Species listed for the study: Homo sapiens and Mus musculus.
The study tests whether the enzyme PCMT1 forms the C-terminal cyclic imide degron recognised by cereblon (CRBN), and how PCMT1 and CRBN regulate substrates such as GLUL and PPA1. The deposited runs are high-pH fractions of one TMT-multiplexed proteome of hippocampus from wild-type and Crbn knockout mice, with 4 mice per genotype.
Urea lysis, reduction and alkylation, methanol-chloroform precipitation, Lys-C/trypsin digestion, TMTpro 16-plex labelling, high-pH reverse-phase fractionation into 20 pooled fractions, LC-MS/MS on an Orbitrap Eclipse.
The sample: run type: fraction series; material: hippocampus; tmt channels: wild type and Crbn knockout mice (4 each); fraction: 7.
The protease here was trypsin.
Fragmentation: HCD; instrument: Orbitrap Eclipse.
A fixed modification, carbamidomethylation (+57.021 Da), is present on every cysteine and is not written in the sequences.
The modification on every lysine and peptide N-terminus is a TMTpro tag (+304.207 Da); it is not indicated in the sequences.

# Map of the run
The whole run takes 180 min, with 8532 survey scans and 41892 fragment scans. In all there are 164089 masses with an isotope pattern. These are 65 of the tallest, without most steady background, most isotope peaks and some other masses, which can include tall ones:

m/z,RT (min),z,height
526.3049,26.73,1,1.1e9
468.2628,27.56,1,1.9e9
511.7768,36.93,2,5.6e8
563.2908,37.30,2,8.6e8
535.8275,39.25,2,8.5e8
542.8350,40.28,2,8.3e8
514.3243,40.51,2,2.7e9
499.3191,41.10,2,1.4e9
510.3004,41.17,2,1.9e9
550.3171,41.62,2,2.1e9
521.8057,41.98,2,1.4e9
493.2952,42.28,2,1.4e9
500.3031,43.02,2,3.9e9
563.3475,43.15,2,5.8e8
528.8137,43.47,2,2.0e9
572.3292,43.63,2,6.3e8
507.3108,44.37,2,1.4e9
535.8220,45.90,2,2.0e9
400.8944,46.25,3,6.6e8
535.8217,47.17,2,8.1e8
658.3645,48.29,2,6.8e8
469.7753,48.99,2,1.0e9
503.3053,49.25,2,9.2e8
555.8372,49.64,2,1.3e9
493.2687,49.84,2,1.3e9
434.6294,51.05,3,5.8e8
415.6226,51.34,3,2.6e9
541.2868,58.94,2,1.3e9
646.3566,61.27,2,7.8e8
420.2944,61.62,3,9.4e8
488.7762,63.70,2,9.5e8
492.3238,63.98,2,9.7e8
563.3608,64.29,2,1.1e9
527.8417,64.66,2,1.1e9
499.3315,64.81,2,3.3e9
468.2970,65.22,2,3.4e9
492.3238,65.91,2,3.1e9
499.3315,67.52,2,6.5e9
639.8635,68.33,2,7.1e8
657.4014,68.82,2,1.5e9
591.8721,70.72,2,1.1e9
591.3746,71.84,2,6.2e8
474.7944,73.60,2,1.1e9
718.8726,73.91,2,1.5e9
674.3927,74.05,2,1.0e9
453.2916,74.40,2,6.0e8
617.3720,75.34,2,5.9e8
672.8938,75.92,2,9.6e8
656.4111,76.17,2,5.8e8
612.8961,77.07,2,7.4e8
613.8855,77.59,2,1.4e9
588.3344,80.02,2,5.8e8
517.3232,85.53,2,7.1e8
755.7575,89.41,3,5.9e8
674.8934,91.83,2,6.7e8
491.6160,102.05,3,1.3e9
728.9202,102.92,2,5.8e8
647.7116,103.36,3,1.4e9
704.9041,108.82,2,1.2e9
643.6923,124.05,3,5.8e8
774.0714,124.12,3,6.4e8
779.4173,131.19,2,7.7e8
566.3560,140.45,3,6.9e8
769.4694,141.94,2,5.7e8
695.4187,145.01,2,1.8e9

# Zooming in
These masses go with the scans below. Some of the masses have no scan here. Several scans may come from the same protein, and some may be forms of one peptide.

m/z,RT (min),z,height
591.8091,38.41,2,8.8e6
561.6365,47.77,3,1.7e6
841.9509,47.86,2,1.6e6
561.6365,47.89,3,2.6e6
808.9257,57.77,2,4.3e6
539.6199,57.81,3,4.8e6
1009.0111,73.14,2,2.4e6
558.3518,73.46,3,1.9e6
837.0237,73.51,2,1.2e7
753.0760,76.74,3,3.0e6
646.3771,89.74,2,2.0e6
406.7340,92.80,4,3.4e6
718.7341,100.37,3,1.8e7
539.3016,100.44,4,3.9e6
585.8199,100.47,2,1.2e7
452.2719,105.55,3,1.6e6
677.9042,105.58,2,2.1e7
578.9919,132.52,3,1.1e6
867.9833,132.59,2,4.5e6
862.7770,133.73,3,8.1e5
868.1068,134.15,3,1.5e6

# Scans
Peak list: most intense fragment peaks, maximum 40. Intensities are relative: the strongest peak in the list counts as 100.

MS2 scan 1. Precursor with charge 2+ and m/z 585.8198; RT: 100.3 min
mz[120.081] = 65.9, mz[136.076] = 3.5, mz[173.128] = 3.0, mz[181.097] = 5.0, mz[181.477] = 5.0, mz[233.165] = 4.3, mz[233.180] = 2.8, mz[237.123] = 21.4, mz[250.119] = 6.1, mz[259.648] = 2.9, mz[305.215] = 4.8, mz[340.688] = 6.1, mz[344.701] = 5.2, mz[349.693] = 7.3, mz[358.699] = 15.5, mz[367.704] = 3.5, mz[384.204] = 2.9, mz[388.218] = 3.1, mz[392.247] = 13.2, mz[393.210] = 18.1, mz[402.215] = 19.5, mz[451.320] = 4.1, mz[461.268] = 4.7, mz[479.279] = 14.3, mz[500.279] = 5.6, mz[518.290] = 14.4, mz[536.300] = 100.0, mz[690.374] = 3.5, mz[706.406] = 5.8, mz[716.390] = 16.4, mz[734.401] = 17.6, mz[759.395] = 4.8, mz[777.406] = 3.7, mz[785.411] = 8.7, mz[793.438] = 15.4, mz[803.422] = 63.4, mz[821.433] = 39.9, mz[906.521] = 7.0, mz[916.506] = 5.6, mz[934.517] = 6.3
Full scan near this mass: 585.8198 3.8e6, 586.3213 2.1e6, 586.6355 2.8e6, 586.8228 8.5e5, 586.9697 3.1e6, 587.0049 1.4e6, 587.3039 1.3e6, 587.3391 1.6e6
Possible identities:
1) SSGPTSLFA: near certain
Assigned peaks: 120.081 is immonium F, 237.123 is y2, 305.215 is intact tag, 392.247 is b1, 461.268 is b2-H2O, 479.279 is b2, 518.290 is b3-H2O, 536.300 is b3, 706.406 is a5, 716.390 is b5-H2O, 734.401 is b5, 793.438 is a6, 803.422 is b6-H2O, 821.433 is b6, 906.521 is a7, 916.506 is b7-H2O, 934.517 is b7

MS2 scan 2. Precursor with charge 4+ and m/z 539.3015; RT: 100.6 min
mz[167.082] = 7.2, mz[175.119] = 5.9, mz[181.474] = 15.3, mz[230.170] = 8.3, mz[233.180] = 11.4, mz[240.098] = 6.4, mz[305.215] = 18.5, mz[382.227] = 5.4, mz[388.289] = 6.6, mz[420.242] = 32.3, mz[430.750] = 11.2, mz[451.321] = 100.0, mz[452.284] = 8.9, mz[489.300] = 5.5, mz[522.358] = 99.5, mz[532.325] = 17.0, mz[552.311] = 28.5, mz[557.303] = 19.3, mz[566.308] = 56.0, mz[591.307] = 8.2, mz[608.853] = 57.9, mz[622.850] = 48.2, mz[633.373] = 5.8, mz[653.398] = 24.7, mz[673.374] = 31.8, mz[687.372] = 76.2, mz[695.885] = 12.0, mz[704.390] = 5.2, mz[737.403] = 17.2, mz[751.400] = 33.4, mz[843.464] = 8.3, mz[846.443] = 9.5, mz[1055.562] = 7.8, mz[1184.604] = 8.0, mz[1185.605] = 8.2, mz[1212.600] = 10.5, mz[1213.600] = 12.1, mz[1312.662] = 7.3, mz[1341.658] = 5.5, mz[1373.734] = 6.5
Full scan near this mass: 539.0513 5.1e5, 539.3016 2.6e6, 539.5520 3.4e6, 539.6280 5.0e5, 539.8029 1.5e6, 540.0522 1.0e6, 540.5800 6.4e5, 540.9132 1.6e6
Possible identities:
1) DNGIRPSSLEQMAK: near certain
Assigned peaks: 305.215 is intact tag, 420.242 is b1, 430.750 is b5^2+, 451.321 is y1, 522.358 is y2, 557.303 is b8-H2O^2+, 566.308 is b8^2+, 591.307 is b3, 622.850 is b9^2+, 653.398 is y3, 687.372 is b10^2+, 704.390 is b4, 751.400 is b11^2+, 843.464 is b5-NH3, 1373.734 is b10

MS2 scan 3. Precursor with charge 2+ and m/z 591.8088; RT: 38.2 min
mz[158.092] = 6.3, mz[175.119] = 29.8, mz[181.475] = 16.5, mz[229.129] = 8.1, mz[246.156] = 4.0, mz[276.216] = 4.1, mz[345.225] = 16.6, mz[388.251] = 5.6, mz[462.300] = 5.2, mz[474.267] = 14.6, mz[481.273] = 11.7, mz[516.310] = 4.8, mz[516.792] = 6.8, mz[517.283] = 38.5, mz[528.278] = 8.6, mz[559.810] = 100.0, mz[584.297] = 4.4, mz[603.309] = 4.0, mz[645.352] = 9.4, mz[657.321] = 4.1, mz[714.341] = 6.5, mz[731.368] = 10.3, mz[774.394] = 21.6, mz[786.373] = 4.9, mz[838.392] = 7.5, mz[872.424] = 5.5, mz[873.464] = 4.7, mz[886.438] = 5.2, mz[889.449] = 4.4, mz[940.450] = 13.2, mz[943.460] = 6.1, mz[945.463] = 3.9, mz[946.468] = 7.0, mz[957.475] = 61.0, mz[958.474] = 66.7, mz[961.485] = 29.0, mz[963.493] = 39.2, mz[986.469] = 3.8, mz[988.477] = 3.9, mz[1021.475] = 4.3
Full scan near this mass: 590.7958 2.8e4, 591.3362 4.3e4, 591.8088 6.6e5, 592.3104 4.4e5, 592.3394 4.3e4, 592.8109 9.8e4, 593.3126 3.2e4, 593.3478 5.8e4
Possible identities:
1) M[Oxidation]QEEVAR: near certain
Assigned peaks: 158.092 is y1-NH3, 175.119 is y1, 229.129 is y2-NH3, 246.156 is y2, 345.225 is y3, 474.267 is y4, 516.310 is b2-CH4SO, 559.810 is precursor-CH4SO^2+, 603.309 is y5, 645.352 is b3-CH4SO, 714.341 is y6-NH3, 731.368 is y6, 774.394 is b4-CH4SO, 838.392 is b4, 873.464 is b5-CH4SO

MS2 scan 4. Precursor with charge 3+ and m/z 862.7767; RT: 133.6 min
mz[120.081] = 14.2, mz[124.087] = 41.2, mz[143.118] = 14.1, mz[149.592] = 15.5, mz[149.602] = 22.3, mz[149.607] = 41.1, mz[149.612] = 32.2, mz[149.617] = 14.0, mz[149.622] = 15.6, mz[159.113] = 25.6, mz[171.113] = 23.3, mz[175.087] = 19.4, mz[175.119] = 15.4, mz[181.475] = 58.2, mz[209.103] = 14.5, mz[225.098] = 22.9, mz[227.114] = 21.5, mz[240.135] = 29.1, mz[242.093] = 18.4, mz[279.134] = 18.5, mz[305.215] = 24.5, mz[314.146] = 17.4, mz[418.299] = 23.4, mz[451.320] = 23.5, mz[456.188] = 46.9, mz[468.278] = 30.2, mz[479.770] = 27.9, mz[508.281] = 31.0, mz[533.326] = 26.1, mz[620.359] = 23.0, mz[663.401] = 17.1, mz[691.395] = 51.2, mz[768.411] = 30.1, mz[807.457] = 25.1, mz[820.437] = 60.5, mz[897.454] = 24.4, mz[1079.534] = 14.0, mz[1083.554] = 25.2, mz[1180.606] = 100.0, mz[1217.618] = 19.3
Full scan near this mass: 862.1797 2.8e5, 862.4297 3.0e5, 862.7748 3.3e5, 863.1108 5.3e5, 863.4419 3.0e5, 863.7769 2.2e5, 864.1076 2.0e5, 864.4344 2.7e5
Possible identities:
1) IDSAEW[Oxidation]GVDLPSVEAQLGSHR: likely
Assigned peaks: 175.119 is y1, 305.215 is intact tag, 418.299 is b1, 533.326 is b2, 620.359 is b3, 663.401 is a4, 691.395 is b4, 768.411 is y7, 820.437 is b5, 897.454 is y8, 1079.534 is b7, 1083.554 is y10, 1180.606 is y11

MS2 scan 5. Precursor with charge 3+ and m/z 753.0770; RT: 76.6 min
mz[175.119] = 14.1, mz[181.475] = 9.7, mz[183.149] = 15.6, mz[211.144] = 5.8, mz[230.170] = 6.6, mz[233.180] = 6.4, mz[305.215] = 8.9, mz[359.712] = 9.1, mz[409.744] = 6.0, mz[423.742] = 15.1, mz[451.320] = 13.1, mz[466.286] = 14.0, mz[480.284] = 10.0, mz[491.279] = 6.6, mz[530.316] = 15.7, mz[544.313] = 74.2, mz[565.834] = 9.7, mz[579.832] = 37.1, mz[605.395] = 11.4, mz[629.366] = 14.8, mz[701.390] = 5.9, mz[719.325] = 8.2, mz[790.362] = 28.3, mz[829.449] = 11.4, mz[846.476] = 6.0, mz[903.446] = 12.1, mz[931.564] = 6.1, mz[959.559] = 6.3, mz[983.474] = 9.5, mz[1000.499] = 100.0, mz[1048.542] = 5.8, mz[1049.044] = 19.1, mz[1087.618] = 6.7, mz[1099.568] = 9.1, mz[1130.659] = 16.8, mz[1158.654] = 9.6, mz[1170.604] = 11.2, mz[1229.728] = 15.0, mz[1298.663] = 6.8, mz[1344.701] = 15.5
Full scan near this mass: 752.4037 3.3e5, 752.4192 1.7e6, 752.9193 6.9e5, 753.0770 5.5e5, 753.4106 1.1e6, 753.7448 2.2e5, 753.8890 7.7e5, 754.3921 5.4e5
Possible identities:
1) RQEQIQAVPIANCQAAR: near certain
Assigned peaks: 175.119 is y1, 183.149 is int PI-CO, 211.144 is int PI, 305.215 is intact tag, 359.712 is b3^2+, 423.742 is b4^2+, 480.284 is b5^2+, 544.313 is b6^2+, 579.832 is b7^2+, 629.366 is b8^2+, 701.390 is b3-NH3, 719.325 is y6, 790.362 is y7, 829.449 is b4-NH3, 846.476 is b4, 903.446 is y8, 931.564 is a5, 959.559 is b5, 983.474 is y9-NH3, 1000.499 is y9, 1087.618 is b6, 1099.568 is y10, 1130.659 is a7, 1158.654 is b7, 1170.604 is y11, 1298.663 is y12

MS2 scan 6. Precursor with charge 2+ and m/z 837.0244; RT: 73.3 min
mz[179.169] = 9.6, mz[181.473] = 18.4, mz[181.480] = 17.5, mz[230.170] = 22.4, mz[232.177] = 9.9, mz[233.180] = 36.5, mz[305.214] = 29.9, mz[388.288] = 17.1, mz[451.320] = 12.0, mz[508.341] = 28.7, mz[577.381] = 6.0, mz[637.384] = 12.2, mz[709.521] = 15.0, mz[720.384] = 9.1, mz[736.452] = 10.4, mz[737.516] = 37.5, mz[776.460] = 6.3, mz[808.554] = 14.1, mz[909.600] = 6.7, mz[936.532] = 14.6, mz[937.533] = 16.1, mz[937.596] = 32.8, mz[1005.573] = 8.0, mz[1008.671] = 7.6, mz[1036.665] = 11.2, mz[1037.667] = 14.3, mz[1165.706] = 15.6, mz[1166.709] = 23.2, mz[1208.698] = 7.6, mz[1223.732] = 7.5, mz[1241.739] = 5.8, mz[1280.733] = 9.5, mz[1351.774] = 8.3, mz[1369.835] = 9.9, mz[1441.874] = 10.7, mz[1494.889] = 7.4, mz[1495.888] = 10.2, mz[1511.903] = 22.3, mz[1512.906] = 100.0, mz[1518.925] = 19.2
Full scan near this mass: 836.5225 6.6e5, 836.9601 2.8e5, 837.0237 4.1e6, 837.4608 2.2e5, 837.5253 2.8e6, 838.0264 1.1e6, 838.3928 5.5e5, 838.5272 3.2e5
Possible identities:
1) KAEVEGK: near certain
Assigned peaks: 305.214 is intact tag, 451.320 is y1, 508.341 is y2, 637.384 is y3, 709.521 is a1, 736.452 is y4, 737.516 is b1, 808.554 is b2, 909.600 is a3, 936.532 is y6, 937.533 is y6 M+1, 937.596 is b3, 1008.671 is a4, 1036.665 is b4, 1037.667 is b4 M+1, 1165.706 is b5

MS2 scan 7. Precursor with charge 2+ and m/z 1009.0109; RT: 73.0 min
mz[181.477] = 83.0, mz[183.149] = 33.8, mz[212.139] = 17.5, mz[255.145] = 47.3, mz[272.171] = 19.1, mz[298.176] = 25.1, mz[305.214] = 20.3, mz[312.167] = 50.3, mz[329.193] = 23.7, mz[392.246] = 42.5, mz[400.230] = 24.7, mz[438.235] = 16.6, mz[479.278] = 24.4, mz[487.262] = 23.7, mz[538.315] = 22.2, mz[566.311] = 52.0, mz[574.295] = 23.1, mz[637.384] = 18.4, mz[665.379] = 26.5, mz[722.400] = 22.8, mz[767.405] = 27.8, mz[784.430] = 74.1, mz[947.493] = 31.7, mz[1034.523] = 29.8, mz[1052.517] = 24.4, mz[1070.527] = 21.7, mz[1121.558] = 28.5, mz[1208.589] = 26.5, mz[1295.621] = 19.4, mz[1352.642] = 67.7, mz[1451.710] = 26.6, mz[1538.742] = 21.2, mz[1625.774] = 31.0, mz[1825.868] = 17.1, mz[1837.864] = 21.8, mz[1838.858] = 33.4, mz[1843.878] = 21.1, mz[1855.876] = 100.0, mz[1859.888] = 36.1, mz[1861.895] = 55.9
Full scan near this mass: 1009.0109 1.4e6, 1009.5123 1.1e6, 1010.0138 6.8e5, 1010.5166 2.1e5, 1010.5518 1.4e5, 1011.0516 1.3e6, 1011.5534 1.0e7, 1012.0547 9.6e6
Possible identities:
1) SSSVGSSSSYPISSAGPR: near certain
Assigned peaks: 255.145 is y2-NH3, 272.171 is y2, 298.176 is int PIS, 305.214 is intact tag, 312.167 is y3-NH3, 329.193 is y3, 392.246 is b1, 400.230 is y4, 479.278 is b2, 487.262 is y5, 538.315 is a3, 566.311 is b3, 574.295 is y6, 637.384 is a4, 665.379 is b4, 722.400 is b5, 767.405 is y8-NH3, 784.430 is y8, 947.493 is y9, 1034.523 is y10, 1052.517 is b9-H2O, 1070.527 is b9, 1121.558 is y11, 1208.589 is y12, 1295.621 is y13, 1352.642 is y14, 1451.710 is y15, 1538.742 is y16, 1625.774 is y17

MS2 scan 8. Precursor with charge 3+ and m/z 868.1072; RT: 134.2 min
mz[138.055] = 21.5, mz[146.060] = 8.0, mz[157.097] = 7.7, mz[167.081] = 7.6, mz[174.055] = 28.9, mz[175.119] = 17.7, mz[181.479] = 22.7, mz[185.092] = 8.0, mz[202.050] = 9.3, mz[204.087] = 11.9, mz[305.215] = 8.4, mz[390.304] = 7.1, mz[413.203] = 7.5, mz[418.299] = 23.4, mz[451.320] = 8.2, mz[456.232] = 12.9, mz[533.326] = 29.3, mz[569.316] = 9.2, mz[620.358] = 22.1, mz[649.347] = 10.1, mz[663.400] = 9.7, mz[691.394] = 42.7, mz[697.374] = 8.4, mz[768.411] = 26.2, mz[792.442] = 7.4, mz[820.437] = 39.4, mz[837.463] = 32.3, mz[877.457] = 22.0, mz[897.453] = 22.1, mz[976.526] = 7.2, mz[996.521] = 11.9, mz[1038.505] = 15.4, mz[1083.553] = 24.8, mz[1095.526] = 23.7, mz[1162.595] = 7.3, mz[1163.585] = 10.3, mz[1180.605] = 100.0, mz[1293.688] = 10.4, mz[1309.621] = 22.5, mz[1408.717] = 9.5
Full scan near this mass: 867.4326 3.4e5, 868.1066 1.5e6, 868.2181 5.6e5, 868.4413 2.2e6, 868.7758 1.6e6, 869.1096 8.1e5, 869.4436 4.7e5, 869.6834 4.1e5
Possible identities:
1) IDSAEW[Dioxidation]GVDLPSVEAQLGSHR: very likely
Assigned peaks: 157.097 is int GV, 167.081 is int PS-H2O, 175.119 is y1, 185.092 is int PS, 305.215 is intact tag, 390.304 is a1, 413.203 is int DLPS, 418.299 is b1, 456.232 is y4, 533.326 is b2, 569.316 is y5, 620.358 is b3, 663.400 is a4, 691.394 is b4, 697.374 is y6, 768.411 is y7, 792.442 is a5, 820.437 is b5, 897.453 is y8, 996.521 is y9, 1038.505 is b6, 1083.553 is y10, 1095.526 is b7, 1162.595 is y11-H2O, 1163.585 is y11-NH3, 1180.605 is y11, 1293.688 is y12, 1309.621 is b9, 1408.717 is y13

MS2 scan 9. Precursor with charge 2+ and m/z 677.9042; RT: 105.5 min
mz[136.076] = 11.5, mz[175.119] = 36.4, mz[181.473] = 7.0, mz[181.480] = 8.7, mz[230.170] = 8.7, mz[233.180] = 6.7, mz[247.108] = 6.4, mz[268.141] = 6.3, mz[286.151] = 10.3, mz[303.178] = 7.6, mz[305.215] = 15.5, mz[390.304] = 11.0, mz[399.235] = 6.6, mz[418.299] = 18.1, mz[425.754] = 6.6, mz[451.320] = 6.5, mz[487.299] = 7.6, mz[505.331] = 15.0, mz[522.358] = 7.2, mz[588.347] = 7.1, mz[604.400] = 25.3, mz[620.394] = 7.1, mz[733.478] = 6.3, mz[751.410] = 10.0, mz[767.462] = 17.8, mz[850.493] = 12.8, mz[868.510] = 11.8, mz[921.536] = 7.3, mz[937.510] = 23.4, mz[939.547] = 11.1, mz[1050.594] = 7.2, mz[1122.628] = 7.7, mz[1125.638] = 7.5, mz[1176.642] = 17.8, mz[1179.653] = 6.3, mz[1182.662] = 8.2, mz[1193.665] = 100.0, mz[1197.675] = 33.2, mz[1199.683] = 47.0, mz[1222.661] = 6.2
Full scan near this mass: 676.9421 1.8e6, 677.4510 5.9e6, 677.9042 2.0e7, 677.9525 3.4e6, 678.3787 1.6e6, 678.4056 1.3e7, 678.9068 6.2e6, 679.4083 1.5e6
Possible identities:
1) LSVYTALQR: near certain
Assigned peaks: 136.076 is immonium Y, 175.119 is y1, 286.151 is y2-NH3, 303.178 is y2, 305.215 is intact tag, 390.304 is a1, 399.235 is y3-NH3, 418.299 is b1, 487.299 is y4, 505.331 is b2, 588.347 is y5, 604.400 is b3, 751.410 is y6, 767.462 is b4, 868.510 is b5, 921.536 is b6-H2O, 937.510 is y8, 939.547 is b6

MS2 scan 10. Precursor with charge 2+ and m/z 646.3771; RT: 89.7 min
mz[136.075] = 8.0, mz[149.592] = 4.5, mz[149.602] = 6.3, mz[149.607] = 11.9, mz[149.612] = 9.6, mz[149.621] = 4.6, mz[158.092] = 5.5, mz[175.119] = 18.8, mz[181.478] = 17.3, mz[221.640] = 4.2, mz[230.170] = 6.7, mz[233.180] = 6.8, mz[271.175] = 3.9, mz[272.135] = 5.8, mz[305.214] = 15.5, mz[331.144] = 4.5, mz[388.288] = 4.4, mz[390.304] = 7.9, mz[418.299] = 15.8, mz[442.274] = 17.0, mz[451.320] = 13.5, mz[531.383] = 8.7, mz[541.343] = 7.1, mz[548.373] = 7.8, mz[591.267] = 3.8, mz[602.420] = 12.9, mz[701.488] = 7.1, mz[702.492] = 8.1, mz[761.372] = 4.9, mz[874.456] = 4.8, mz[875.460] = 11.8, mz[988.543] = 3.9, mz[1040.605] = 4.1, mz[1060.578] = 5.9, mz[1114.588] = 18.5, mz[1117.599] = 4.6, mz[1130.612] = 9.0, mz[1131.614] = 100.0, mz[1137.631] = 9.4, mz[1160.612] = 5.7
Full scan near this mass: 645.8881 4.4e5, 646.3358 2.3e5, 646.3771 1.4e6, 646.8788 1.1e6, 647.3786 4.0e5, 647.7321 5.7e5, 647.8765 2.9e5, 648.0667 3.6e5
Possible identities:
1) LLAVCAANR: near certain
Assigned peaks: 158.092 is y1-NH3, 175.119 is y1, 272.135 is y2-NH3, 305.214 is intact tag, 331.144 is int AVC, 390.304 is a1, 418.299 is b1, 531.383 is b2, 591.267 is y5, 602.420 is b3, 701.488 is b4, 761.372 is y7, 874.456 is y8

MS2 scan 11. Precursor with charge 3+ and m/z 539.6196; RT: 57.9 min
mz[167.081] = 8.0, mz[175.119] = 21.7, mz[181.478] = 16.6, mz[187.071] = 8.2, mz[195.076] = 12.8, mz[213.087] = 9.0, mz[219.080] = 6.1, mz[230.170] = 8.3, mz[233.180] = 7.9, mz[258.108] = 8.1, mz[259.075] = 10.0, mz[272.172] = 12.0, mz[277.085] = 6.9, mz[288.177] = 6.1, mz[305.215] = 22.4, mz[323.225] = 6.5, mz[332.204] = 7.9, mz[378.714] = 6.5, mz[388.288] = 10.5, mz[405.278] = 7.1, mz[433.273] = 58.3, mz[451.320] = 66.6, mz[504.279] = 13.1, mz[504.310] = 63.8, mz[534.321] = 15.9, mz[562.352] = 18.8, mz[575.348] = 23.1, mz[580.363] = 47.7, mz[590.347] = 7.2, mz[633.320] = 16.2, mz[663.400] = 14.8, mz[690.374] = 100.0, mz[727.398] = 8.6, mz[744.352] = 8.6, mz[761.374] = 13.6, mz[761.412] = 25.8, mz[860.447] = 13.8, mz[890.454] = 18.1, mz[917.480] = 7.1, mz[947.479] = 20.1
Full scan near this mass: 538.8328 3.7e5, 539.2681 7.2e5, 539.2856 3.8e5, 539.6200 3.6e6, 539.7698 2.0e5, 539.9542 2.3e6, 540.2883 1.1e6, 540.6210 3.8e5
Possible identities:
1) QAADAEM[Oxidation]EK: near certain
Assigned peaks: 187.071 is int AD, 258.108 is int AAD, 259.075 is int EM[Oxidation]-H2O, 277.085 is int EM[Oxidation], 305.215 is intact tag, 405.278 is a1, 433.273 is b1, 451.320 is y1, 504.310 is b2, 562.352 is y2-H2O, 575.348 is b3, 580.363 is y2, 663.400 is y3-CH4SO, 690.374 is b4, 727.398 is y3, 761.412 is b5, 890.454 is b6

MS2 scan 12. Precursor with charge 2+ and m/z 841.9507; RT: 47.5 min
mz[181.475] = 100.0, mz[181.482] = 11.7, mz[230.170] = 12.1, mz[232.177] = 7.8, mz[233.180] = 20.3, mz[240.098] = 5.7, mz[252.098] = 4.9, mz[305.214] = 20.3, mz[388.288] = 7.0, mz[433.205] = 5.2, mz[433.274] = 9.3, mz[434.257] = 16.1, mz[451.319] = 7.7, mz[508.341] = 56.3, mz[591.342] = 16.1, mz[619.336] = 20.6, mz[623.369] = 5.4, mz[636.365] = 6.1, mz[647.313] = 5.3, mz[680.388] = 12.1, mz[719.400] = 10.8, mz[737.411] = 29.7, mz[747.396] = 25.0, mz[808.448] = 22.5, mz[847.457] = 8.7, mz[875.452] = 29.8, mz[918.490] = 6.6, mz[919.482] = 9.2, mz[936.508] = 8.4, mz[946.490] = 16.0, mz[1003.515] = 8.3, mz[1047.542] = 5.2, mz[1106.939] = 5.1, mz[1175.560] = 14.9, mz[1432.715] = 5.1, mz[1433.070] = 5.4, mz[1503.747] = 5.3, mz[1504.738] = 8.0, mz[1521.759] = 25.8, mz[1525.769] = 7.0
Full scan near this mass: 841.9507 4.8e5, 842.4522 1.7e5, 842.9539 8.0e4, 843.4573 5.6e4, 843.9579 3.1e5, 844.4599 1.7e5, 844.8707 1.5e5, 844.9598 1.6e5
Possible identities:
1) Q[Deamidated]GQQQAGGDGK: very likely
2) QGQ[Deamidated]QQAGGDGK: long shot
Too few site-determining ions to place the modification firmly.
Assigned peaks (top candidate): 305.214 is intact tag, 434.257 is b1, 451.319 is y1, 508.341 is y2, 591.342 is a3, 619.336 is b3, 623.369 is y3, 680.388 is y4, 719.400 is y5-H2O, 737.411 is y5, 747.396 is b4, 808.448 is y6, 847.457 is a5, 875.452 is b5, 918.490 is y7-H2O, 919.482 is y7-NH3, 936.508 is y7, 946.490 is b6, 1003.515 is b7, 1047.542 is y8-NH3, 1175.560 is b9

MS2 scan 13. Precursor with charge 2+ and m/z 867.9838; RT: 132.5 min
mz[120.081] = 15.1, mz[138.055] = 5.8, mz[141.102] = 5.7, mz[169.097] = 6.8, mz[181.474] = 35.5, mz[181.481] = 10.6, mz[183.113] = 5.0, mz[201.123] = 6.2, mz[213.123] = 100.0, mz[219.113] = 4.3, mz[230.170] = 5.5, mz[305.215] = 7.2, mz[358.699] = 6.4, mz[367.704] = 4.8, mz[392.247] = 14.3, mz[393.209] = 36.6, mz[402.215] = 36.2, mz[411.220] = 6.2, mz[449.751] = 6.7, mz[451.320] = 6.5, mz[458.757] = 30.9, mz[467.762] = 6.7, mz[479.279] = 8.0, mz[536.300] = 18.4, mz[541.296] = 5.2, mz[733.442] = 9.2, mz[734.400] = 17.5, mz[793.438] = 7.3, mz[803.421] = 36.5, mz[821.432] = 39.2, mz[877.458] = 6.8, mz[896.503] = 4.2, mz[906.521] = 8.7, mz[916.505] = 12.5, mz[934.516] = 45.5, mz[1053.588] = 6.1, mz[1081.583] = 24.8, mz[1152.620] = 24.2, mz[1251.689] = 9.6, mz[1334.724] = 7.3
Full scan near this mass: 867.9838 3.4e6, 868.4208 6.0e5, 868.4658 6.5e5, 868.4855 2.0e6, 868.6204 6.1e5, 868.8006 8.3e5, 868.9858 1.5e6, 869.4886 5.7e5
Compared with scan 1, this peptide measures about 564.33 Da heavier. Recurring here: scan 1's b1, b2, b3, b5, b6 and b7.
Possible identities:
1) SSGPTSLFAVTVAPP: near certain
Assigned peaks: 120.081 is immonium F, 141.102 is int AP-CO, 169.097 is int AP, 183.113 is int SL-H2O, 201.123 is int SL, 213.123 is y2, 219.113 is int FA, 305.215 is intact tag, 392.247 is b1, 479.279 is b2, 536.300 is b3, 734.400 is b5, 793.438 is a6, 803.421 is b6-H2O, 821.432 is b6, 906.521 is a7, 916.505 is b7-H2O, 934.516 is b7, 1053.588 is a8, 1081.583 is b8, 1152.620 is b9, 1251.689 is b10, 1334.724 is b11-H2O

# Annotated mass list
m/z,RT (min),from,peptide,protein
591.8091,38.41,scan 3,M[Oxidation]QEEVAR,Plec
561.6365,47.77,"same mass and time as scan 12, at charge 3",Q[Deamidated]GQQQAGGDGK (site uncertain),Hnrnpu
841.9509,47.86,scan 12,Q[Deamidated]GQQQAGGDGK (site uncertain),Hnrnpu
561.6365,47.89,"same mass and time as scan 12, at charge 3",Q[Deamidated]GQQQAGGDGK (site uncertain),Hnrnpu
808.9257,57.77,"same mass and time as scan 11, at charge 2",QAADAEM[Oxidation]EK,Plec
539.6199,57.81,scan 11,QAADAEM[Oxidation]EK,Plec
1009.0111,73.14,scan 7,SSSVGSSSSYPISSAGPR,Plec
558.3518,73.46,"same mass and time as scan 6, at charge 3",KAEVEGK,Hnrnpu
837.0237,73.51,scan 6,KAEVEGK,Hnrnpu
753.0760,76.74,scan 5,RQEQIQAVPIANCQAAR,Plec
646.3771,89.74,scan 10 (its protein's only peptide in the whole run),LLAVCAANR,Zmiz1 (rests on one peptide)
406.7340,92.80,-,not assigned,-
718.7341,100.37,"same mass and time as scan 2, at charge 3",DNGIRPSSLEQMAK,Hadhb
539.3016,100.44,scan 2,DNGIRPSSLEQMAK,Hadhb
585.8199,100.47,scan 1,SSGPTSLFA,Hnrnpu
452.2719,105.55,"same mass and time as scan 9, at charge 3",LSVYTALQR,Plec
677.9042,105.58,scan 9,LSVYTALQR,Plec
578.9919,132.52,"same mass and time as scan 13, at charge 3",SSGPTSLFAVTVAPP,Hnrnpu
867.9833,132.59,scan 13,SSGPTSLFAVTVAPP,Hnrnpu
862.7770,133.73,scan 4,IDSAEW[Oxidation]GVDLPSVEAQLGSHR (uncertain),"Plec, if the peptide is right"
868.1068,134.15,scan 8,IDSAEW[Dioxidation]GVDLPSVEAQLGSHR,Plec

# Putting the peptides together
- Scans 1, 6, 12 and 13: 4 peptides of Heterogeneous nuclear ribonucleoprotein U (Hnrnpu, Q8VEK3). These scans cover residues 182-196, 200-210 and 596-602 of its 800 residues.
- Scans 3, 5, 7, 8, 9 and 11: 6 peptides of Plectin (Plec, Q9QXS1). These scans cover residues 684-704, 1374-1390, 1542-1548, 2306-2314, 2854-2862 and 4391-4408 of its 4691 residues. Scan 4 may belong here too.